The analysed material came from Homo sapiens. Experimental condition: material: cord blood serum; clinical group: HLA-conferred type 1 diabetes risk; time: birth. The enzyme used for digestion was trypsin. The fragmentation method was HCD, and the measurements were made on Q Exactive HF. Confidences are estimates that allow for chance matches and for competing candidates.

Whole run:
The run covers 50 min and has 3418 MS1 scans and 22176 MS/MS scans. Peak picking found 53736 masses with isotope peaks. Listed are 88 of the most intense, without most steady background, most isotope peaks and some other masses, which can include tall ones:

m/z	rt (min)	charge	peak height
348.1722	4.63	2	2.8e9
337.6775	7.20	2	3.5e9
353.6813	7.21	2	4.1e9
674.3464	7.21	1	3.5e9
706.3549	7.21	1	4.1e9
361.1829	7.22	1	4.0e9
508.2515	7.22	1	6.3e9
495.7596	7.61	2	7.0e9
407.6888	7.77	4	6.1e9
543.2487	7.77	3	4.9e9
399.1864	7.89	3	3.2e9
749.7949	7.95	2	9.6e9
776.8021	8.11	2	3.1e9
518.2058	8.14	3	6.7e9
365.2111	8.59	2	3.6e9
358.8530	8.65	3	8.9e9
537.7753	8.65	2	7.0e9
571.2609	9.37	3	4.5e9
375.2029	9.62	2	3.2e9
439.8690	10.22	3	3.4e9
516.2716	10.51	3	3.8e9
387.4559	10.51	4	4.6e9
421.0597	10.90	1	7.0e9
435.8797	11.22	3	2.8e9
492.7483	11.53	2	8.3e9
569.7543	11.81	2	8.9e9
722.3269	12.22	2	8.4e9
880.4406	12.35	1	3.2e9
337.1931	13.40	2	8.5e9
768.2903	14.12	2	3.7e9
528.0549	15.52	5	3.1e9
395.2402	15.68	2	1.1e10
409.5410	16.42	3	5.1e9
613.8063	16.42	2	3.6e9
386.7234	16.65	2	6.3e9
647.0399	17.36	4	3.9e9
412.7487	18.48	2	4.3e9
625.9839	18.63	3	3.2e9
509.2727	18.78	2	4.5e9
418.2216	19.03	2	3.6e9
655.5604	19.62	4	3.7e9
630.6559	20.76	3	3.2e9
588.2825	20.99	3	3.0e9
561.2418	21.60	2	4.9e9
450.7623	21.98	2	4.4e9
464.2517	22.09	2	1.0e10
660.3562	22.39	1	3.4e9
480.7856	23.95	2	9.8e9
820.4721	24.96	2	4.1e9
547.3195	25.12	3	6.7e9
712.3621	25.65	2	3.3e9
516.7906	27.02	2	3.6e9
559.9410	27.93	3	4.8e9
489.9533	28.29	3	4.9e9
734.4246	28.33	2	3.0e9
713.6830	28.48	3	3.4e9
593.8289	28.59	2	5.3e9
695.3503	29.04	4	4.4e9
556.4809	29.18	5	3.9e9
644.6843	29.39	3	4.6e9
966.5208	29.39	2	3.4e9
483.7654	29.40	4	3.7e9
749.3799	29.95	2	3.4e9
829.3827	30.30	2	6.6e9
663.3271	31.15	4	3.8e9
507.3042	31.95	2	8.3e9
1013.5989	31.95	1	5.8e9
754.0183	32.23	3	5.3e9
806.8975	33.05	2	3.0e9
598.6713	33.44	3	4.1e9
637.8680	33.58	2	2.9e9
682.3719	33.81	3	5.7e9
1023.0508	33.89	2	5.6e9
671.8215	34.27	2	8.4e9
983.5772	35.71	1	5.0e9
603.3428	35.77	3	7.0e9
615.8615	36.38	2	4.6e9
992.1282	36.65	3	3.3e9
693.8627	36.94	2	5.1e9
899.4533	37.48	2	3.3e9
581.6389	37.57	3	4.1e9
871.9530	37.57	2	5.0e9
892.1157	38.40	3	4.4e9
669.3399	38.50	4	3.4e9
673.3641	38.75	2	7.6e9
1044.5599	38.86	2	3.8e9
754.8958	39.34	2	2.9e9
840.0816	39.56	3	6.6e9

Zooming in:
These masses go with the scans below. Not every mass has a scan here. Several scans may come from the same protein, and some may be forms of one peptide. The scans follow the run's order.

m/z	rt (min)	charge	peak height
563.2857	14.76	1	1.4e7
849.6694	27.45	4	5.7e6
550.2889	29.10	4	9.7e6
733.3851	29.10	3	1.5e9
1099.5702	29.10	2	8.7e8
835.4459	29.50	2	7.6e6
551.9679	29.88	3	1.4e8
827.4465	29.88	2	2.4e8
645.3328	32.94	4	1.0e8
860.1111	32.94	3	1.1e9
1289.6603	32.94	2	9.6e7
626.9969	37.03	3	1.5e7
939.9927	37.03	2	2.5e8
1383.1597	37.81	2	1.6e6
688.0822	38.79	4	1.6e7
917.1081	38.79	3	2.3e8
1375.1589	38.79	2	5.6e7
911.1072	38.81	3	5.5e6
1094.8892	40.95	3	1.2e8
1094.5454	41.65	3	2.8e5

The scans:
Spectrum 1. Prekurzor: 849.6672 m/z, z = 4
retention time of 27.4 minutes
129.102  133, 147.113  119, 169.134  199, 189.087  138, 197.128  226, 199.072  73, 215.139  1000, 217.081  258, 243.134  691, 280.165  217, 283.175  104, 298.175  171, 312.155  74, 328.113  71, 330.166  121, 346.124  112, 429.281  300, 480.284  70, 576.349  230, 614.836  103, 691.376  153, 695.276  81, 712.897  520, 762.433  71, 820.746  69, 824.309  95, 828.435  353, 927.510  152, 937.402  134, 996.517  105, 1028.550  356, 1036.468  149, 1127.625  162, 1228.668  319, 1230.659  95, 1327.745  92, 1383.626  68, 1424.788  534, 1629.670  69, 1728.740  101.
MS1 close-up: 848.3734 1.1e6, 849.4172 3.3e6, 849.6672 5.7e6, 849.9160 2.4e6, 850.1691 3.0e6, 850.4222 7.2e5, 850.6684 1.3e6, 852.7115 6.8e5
Fragment matches: 215.139: a2+ | 243.134: b2+ | 1424.788: y13+ | 712.897: y13++ | 1028.550: y9+ | 828.435: y7+ | 1228.668: y11+ | 429.281: y4+ | 217.081: ES internal | 576.349: y5+ | 197.128: VP internal | 280.165: y5-NH3++ | 169.134: VP-CO internal | 298.175: PVT internal | 1127.625: y10+ | 691.376: y6+ | 927.510: y8+ | 189.087: ES-CO internal | 129.102: y1-H2O+ | 330.166: b3+ | 147.113: y1+ | 346.124: ESE internal | 996.517: y19-H2O++ | 283.175: PGK internal | 614.836: y11++ | 1327.745: y12+ | 312.155: b3-H2O+ | 199.072: ES-H2O internal | 762.433: y14++ | 328.113: ESE-H2O internal
Proposed peptides:
1) LESEETM[+15.9949]VLEAHDAQGDVPVTVTVHDFPGKK isolated at M+1 - fairly high, 90%
Protein: Complement C3 (C3, P01024)

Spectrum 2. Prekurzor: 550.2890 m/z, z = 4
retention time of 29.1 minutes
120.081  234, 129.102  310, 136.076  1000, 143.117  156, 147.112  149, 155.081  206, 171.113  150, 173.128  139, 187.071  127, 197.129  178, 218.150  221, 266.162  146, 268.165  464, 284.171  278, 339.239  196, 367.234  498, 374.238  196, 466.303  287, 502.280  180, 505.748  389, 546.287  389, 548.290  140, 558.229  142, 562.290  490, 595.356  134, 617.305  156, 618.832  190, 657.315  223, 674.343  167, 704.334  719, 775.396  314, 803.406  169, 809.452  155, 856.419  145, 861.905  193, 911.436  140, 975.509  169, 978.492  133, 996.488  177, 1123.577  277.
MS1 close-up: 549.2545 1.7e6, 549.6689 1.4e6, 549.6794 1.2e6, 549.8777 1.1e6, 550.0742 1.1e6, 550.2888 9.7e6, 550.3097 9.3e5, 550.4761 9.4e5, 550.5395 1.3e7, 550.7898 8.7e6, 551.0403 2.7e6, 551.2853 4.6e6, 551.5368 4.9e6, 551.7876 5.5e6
Fragment matches: 367.234: b4+ | 268.165: PVA internal | 546.287: y6+ | 775.396: y8+ | 129.102: y1-H2O+ | 466.303: b5+ | 657.315: y7-NH3+ | 218.150: y2+ | 339.239: a4+ | 374.238: y4+ | 197.129: b2+ | 996.488: b10+ | 975.509: y10+ | 674.343: y7+ | 147.112: y1+ | 978.492: b10-H2O+
Proposed peptides:
1) VPVAVQGEDTVQSLTQGDGVAK - high, 98%
Protein: Complement C3 (C3, P01024)

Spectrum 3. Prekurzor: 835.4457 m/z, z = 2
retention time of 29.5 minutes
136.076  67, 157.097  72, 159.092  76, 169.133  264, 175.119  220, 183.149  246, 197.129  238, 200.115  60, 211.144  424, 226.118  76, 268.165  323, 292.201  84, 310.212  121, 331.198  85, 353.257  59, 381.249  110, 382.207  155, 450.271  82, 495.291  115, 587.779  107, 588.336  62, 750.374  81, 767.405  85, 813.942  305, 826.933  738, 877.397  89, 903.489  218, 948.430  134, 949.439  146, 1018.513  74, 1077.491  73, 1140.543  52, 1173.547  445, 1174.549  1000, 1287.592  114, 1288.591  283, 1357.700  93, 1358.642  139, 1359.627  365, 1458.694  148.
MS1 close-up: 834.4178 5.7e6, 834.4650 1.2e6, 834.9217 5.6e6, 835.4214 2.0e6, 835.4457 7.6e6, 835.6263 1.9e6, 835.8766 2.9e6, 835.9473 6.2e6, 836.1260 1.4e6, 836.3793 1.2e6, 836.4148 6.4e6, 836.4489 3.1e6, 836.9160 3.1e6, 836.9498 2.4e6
Fragment matches: 826.933: p-NH3++ | 175.119: y1+ | 903.489: y9+ | 1357.700: y13+ | 767.405: b6+ | 750.374: b6-NH3+ | 1018.513: y10+ | 200.115: b1+
Proposed peptides:
1) [+43.0058]-RIPIEDGSGEVVLSR - low, 40%
Protein: Complement C3 (C3, P01024), if the peptide is right

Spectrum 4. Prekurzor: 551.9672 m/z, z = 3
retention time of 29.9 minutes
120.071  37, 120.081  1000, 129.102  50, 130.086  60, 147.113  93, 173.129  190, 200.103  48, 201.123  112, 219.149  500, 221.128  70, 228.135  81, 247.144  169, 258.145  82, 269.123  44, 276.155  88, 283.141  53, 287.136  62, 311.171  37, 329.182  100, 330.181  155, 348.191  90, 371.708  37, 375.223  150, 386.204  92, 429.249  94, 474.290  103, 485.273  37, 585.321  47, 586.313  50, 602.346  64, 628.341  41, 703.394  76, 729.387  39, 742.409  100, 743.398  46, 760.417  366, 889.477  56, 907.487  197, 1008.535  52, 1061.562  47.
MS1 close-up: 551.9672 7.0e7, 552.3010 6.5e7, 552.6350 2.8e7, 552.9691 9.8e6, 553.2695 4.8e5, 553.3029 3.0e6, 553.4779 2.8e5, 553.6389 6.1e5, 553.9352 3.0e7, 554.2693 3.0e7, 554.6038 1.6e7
Fragment matches: 120.081: Imm-F | 219.149: a2+ | 760.417: y7+ | 907.487: y8+ | 173.129: VT-CO internal | 247.144: b2+ | 330.181: b3-H2O+ | 375.223: y3+ | 201.123: VT internal | 474.290: y4+ | 742.409: y7-H2O+ | 329.182: TVQ internal | 429.249: b4-H2O+ | 147.113: y1+ | 386.204: GTQV internal | 348.191: b3+ | 276.155: y2+ | 258.145: y2-H2O+ | 228.135: VQ internal | 703.394: y6+ | 602.346: y5+ | 287.136: GTQ internal | 130.086: y1-NH3+ | 889.477: y8-H2O+ | 1008.535: y9+ | 129.102: y1-H2O+ | 200.103: QA internal | 585.321: y5-NH3+ | 1061.562: y10-H2O+ | 743.398: y7-NH3+ | 269.123: GTQ-H2O internal | 628.341: b6-H2O+ | 729.387: b7-H2O+ | 371.708: y7-H2O++ | 311.171: TVQ-H2O internal
Proposed peptides:
1) FVTVQATFGTQVVEK - high, 99%
Protein: Complement C3 (C3, P01024)

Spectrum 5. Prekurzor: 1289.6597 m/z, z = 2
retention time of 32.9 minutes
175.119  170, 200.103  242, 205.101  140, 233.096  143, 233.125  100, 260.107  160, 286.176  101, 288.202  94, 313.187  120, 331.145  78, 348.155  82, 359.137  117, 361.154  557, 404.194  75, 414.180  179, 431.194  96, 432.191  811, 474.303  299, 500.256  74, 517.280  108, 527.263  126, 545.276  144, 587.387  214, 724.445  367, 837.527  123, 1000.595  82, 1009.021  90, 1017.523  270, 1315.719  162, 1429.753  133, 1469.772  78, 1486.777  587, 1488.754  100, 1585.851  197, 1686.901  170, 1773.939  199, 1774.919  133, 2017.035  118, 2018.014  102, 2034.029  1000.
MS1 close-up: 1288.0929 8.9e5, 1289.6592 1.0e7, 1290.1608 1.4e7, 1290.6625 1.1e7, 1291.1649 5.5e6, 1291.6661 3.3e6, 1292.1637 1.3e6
Fragment matches: 2034.029: y18+ | 432.191: b4+ | 1486.777: y13+ | 361.154: b3+ | 724.445: y6+ | 474.303: y4+ | 1017.523: y18++ | 200.103: QA internal | 587.387: y5+ | 1773.939: y16+ | 1585.851: y14+ | 414.180: b4-H2O+ | 175.119: y1+ | 1686.901: y15+ | 1315.719: y11+ | 260.107: MQ internal | 545.276: b5+ | 233.096: b2+ | 205.101: a2+ | 1429.753: y12+ | 527.263: b5-H2O+ | 837.527: y7+ | 313.187: QAL internal | 517.280: a5+ | 288.202: y2+ | 1000.595: y8+ | 348.155: PYS internal | 331.145: MQA internal | 404.194: a4+
Proposed peptides:
1) TMQALPYSTVGNSNNYLHLSVLR - high, 99%
Protein: Complement C3 (C3, P01024)

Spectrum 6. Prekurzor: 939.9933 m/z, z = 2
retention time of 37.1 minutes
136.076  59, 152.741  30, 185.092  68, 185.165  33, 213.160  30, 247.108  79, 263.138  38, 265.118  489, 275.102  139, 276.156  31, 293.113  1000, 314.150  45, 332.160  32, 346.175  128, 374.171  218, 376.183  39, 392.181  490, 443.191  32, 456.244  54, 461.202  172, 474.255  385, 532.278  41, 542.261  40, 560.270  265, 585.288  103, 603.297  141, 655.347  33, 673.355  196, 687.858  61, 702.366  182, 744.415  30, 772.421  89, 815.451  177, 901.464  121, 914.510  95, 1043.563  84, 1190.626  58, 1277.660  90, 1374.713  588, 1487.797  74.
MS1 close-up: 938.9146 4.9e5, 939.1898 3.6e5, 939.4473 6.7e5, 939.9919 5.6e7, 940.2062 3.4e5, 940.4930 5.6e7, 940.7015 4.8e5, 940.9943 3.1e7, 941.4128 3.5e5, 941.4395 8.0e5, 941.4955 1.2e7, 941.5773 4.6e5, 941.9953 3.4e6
Fragment matches: 293.113: b2+ | 1374.713: y12+ | 392.181: b3+ | 265.118: a2+ | 474.255: y4+ | 560.270: PSFEV internal | 374.171: b3-H2O+ | 673.355: PSFEVI internal | 702.366: y6+ | 815.451: y7+ | 461.202: PSFE internal | 603.297: y5+ | 275.102: b2-H2O+ | 585.288: y5-H2O+ | 914.510: y8+ | 1277.660: y11+ | 1043.563: y9+ | 1487.797: y13+ | 185.092: PS internal | 687.858: y12++ | 136.076: Imm-Y | 1190.626: y10+ | 456.244: y4-H2O+ | 314.150: PSF-H2O internal | 376.183: FEV internal | 263.138: YV internal | 185.165: VL-CO internal | 332.160: PSF internal | 276.156: y2+ | 213.160: VL internal
Proposed peptides:
1) EYVLPSFEVIVEPTEK - high, 99%
Protein: Complement C3 (C3, P01024)

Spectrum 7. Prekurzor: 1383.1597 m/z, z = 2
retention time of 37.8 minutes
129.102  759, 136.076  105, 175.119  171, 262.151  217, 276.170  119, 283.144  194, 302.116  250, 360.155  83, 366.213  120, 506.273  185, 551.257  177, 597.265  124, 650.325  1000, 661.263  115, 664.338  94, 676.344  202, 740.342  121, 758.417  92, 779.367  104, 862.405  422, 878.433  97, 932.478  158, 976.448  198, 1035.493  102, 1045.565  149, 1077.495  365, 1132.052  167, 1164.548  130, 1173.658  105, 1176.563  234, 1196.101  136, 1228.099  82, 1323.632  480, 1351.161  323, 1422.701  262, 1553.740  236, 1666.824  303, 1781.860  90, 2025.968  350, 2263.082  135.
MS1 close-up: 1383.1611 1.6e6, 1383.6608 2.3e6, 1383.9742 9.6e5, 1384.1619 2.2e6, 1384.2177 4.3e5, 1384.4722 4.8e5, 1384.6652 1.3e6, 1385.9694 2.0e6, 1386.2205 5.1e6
Fragment matches: 650.325: y6+ | 1323.632: y12+ | 862.405: y8+ | 1077.495: y10+ | 2025.968: y18+ | 1351.161: p-CH4SO++ | 1666.824: y15+ | 1422.701: y13+ | 302.116: PGM[+15.9949] internal | 1553.740: y14+ | 1176.563: y11+ | 676.344: b6-CH4SO+ | 976.448: y9+ | 283.144: a2+ | 506.273: y4+ | 175.119: y1+ | 1196.101: y22-CH4SO++ | 2263.082: y21-CH4SO+ | 740.342: b6+ | 276.170: FK internal | 661.263: PGM[+15.9949]PFD internal | 136.076: Imm-Y | 1035.493: b9-CH4SO+ | 1781.860: y16+ | 360.155: PFD internal | 1228.099: y22++
Proposed peptides:
1) YFKPGM[+15.9949]PFDLMVFVTNPDGSPAYR - fairly high, 95%
Protein: Complement C3 (C3, P01024)

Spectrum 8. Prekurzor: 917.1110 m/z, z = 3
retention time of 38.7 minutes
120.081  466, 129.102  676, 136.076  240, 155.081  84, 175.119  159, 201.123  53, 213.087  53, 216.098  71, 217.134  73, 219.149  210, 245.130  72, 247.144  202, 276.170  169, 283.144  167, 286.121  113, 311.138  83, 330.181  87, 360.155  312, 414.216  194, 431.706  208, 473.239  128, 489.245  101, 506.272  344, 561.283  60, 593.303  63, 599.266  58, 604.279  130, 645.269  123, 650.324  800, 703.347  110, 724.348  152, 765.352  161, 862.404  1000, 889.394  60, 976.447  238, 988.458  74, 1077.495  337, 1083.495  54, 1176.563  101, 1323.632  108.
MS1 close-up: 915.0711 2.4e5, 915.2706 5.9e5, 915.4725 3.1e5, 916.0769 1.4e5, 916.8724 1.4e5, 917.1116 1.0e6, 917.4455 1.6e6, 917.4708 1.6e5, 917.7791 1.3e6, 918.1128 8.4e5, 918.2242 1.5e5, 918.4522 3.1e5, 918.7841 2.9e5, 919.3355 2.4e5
Relative to scan 7, the neutral mass is about 15.99 Da lighter. Shared peaks include scan 7's y1+, y4+, y6+, y8+, y9+, y10+, y11+ and y12+. Moved by the same mass: that scan's b6+ to 724.348.
Fragment matches: 862.404: y8+ | 650.324: y6+ | 120.081: Imm-F | 506.272: y4+ | 1077.495: y10+ | 360.155: PFD internal | 136.076: Imm-Y | 976.447: y9+ | 219.149: VF-CO internal | 431.706: y8++ | 247.144: VF internal | 414.216: KPGM internal | 276.170: FK internal | 283.144: a2+ | 765.352: y7+ | 175.119: y1+ | 724.348: b6+ | 604.279: PFDLM internal | 473.239: PFDL internal | 645.269: PGMPFD internal | 286.121: PGM internal | 703.347: y13-NH3++ | 1323.632: y12+ | 1176.563: y11+ | 489.245: y4-NH3+ | 155.081: PG internal | 311.138: b2+ | 217.134: PF-CO internal | 245.130: PF internal | 216.098: TN internal | 593.303: b5+ | 1083.495: b9+ | 201.123: VT internal | 213.087: PD internal
Proposed peptides:
1) YFKPGMPFDLMVFVTNPDGSPAYR - high, 99%
Protein: Complement C3 (C3, P01024)

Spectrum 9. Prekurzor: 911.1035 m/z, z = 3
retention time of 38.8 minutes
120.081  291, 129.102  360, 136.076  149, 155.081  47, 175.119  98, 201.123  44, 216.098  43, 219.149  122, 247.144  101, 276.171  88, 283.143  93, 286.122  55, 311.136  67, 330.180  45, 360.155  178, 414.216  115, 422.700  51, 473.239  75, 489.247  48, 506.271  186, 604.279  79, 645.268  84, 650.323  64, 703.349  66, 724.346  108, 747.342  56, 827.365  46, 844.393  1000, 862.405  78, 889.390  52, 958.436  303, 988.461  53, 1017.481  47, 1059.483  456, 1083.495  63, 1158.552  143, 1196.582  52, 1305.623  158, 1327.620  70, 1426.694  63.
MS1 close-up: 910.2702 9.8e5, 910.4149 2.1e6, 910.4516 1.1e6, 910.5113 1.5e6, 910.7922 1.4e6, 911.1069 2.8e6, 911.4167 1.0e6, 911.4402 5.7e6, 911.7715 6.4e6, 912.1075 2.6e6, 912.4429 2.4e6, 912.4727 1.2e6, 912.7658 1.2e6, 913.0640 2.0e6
Against scan 8, the neutral mass is about 18.02 Da lighter. The peaks in common include that scan's b2+, b6+, b9+, y1+, y4+ and y6+. Moved by the same mass, divided by the ion's charge: scan 8's y7+ to 747.342, y8+ to 844.393, y8++ to 422.700, y9+ to 958.436, y10+ to 1059.483.
Fragment matches: 844.393: y8+ | 1059.483: y10+ | 958.436: y9+ | 120.081: Imm-F | 506.271: y4+ | 360.155: PFD internal | 1305.623: y12+ | 136.076: Imm-Y | 1158.552: y11+ | 219.149: VF-CO internal | 414.216: KPGM internal | 724.346: b6+ | 247.144: VF internal | 175.119: y1+ | 283.143: a2+ | 276.171: FK internal | 645.268: PGMPFD internal | 604.279: PFDLM internal | 473.239: PFDL internal | 1327.620: b11+ | 311.136: b2+ | 703.349: PFDLMV internal | 650.323: y6+ | 1083.495: b9+ | 1426.694: b12+ | 747.342: y7+ | 286.122: PGM internal | 1196.582: b10+ | 422.700: y8++ | 489.247: y4-NH3+ | 155.081: PG internal | 827.365: y8-NH3+ | 201.123: VT internal | 216.098: TN internal
Proposed peptides:
1) YFKPGMPFDLMVFVTNPD[-18.0106]GSPAYR - fairly high, 90%
Protein: Complement C3 (C3, P01024)

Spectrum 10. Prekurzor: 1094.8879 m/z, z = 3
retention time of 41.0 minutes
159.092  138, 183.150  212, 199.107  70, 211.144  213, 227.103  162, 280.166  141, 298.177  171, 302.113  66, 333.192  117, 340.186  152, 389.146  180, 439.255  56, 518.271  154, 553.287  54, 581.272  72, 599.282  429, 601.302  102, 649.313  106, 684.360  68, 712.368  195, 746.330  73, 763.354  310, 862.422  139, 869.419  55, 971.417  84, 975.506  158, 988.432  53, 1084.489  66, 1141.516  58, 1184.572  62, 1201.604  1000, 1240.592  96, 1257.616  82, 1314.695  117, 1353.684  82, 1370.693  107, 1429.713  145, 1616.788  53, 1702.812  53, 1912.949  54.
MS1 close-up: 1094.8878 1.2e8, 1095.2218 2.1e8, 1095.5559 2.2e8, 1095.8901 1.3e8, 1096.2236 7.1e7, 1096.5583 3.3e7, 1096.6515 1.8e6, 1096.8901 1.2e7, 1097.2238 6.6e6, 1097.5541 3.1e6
Fragment matches: 1201.604: y10+ | 599.282: PLSWD internal | 763.354: y6+ | 211.144: LP internal | 183.150: LP-CO internal | 712.368: PLSWDI internal | 389.146: SWD internal | 298.177: PLS internal | 227.103: PE internal | 975.506: y8+ | 518.271: y4+ | 340.186: IPE internal | 1429.713: y12+ | 280.166: PLS-H2O internal | 862.422: y7+ | 159.092: Imm-W | 333.192: y2+ | 1314.695: y11+ | 1370.693: b13+ | 649.313: y5+ | 601.302: y10++ | 1257.616: b12+ | 746.330: b7+ | 199.107: PE-CO internal | 1084.489: b10-NH3+ | 302.113: WD internal | 1184.572: y10-NH3+ | 1141.516: b11-NH3+ | 439.255: PELV internal | 1912.949: y16+ | 1702.812: y14+ | 988.432: b9+
Proposed peptides:
1) QDSLSSQNQLGVLPLSWDIPELVNMGQWK - high, 99%
Protein: Complement C3 (C3, P01024)

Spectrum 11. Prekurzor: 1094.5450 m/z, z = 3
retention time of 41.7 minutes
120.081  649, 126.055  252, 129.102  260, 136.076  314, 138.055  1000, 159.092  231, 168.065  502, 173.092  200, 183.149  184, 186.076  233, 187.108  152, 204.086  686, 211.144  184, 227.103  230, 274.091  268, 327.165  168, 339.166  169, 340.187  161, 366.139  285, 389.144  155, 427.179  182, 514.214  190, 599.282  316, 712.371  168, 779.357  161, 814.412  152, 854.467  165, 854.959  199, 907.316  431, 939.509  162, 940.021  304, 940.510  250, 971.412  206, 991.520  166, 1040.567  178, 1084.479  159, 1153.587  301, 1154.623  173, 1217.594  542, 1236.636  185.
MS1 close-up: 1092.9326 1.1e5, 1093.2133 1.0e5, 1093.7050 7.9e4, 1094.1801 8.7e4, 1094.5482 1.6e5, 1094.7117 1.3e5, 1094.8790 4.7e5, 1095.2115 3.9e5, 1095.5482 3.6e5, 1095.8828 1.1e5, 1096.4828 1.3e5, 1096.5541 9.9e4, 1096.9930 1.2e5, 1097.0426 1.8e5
Fragment matches: 1217.594: y10+ | 129.102: y1-H2O+ | 159.092: Imm-W | 971.412: b9+ | 514.214: b5-NH3+ | 427.179: b4-NH3+ | 991.520: y8+ | 779.357: y6+ | 1084.479: b10+
Proposed peptides:
1) QDSLSSQN[-17.0265]QLGVLPLSWDIPELVNM[+15.9949]GQWK - very low, 20%
2) QDSLSSQ[-17.0265]NQLGVLPLSWDIPELVNM[+15.9949]GQWK - very low, 5%
3) QDSLSSQNQ[-17.0265]LGVLPLSWDIPELVNM[+15.9949]GQWK - very low, 5%
Too few site-determining ions to place the modification firmly.
Protein: Complement C3 (C3, P01024), if the peptide is right

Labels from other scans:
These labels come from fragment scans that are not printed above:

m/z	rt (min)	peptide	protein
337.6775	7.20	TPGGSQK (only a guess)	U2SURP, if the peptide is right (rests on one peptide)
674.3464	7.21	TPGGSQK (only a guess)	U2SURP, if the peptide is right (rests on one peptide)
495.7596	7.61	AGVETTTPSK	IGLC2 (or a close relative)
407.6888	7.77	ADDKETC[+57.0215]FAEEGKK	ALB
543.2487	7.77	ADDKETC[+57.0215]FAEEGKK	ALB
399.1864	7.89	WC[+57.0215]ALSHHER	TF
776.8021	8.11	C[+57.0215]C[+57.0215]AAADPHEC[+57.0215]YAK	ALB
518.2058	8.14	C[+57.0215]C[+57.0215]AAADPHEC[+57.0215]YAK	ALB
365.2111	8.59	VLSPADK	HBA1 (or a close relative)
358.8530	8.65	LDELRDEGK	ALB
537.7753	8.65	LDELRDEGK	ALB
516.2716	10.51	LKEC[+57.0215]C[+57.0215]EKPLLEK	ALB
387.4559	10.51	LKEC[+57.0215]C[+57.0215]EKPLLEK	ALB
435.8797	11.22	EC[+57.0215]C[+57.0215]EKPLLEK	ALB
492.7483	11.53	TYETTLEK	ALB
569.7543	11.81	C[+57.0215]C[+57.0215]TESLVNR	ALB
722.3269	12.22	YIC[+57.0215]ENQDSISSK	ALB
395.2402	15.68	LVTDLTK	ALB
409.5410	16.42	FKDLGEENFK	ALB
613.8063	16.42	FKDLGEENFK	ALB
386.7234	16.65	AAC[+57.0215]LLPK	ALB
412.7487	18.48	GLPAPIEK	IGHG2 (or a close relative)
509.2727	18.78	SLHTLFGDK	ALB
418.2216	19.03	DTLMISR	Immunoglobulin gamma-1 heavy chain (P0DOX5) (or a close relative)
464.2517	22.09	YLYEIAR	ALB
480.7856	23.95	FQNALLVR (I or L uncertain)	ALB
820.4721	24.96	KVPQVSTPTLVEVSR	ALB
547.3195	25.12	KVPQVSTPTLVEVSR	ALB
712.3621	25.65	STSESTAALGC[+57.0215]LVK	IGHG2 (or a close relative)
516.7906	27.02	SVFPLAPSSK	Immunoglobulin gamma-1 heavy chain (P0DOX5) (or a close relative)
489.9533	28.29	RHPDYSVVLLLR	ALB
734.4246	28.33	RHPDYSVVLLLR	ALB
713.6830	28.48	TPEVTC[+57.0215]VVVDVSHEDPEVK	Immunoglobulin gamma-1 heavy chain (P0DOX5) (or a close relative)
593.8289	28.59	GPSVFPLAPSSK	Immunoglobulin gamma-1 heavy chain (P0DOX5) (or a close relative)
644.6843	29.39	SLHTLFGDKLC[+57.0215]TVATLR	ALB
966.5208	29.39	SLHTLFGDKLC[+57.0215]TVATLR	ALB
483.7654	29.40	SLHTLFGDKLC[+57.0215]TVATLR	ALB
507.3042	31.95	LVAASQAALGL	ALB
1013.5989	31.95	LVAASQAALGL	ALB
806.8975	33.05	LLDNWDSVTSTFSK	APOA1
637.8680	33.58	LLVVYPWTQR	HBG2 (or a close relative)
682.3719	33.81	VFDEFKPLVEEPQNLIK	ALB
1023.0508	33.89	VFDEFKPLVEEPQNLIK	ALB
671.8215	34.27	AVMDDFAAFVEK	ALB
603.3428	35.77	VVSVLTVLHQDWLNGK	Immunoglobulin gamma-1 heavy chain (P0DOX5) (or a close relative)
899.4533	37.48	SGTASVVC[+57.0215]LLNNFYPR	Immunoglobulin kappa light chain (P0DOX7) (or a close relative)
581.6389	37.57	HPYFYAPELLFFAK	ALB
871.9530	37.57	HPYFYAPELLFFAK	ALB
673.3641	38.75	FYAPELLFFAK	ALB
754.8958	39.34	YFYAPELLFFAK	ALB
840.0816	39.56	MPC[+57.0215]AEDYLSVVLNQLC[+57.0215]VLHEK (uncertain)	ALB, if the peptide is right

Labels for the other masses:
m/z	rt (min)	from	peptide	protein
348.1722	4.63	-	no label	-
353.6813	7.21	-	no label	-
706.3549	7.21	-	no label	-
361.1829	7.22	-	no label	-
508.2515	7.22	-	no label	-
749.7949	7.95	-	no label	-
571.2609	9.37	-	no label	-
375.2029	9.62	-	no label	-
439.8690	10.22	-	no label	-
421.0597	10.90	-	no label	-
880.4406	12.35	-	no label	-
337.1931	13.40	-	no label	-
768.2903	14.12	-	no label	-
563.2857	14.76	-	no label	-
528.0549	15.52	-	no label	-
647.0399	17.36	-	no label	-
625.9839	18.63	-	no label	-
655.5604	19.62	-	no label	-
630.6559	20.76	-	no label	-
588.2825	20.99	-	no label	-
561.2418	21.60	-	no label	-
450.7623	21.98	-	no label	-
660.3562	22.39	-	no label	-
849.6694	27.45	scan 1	LESEETM[+15.9949]VLEAHDAQGDVPVTVTVHDFPGKK isolated at M+1	C3
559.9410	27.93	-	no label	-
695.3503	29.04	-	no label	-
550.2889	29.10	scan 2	VPVAVQGEDTVQSLTQGDGVAK	C3
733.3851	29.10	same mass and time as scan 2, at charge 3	VPVAVQGEDTVQSLTQGDGVAK	C3
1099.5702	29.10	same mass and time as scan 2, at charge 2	VPVAVQGEDTVQSLTQGDGVAK	C3
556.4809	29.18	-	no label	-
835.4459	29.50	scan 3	[+43.0058]-RIPIEDGSGEVVLSR (only a guess)	C3, if the peptide is right
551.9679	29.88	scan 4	FVTVQATFGTQVVEK	C3
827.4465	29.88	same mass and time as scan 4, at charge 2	FVTVQATFGTQVVEK	C3
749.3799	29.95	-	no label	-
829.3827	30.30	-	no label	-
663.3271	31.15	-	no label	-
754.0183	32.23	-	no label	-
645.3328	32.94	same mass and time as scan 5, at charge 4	TMQALPYSTVGNSNNYLHLSVLR	C3
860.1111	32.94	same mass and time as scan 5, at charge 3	TMQALPYSTVGNSNNYLHLSVLR	C3
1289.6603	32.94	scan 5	TMQALPYSTVGNSNNYLHLSVLR	C3
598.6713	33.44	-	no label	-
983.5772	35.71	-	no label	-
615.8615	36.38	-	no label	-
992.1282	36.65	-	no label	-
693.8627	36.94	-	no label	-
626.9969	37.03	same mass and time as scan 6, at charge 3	EYVLPSFEVIVEPTEK	C3
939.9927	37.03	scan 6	EYVLPSFEVIVEPTEK	C3
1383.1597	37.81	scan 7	YFKPGM[+15.9949]PFDLMVFVTNPDGSPAYR	C3
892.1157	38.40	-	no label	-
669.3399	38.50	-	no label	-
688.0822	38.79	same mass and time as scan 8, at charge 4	YFKPGMPFDLMVFVTNPDGSPAYR	C3
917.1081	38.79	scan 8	YFKPGMPFDLMVFVTNPDGSPAYR	C3
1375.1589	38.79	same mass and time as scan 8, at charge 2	YFKPGMPFDLMVFVTNPDGSPAYR	C3
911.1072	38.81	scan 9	YFKPGMPFDLMVFVTNPD[-18.0106]GSPAYR	C3
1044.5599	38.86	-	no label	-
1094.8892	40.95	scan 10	QDSLSSQNQLGVLPLSWDIPELVNMGQWK	C3
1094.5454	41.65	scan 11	QDSLSSQN[-17.0265]QLGVLPLSWDIPELVNM[+15.9949]GQWK (only a guess)	C3, if the peptide is right

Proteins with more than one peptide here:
- Scans 1, 2, 4, 5, 6, 7, 8, 9 and 10: 7 peptides of Complement C3 (C3, P01024). These scans cover residues 36-66, 105-119, 177-205, 226-241, 363-408 and 440-462 of its 1663 residues. Scans 3 and 11 may belong here too.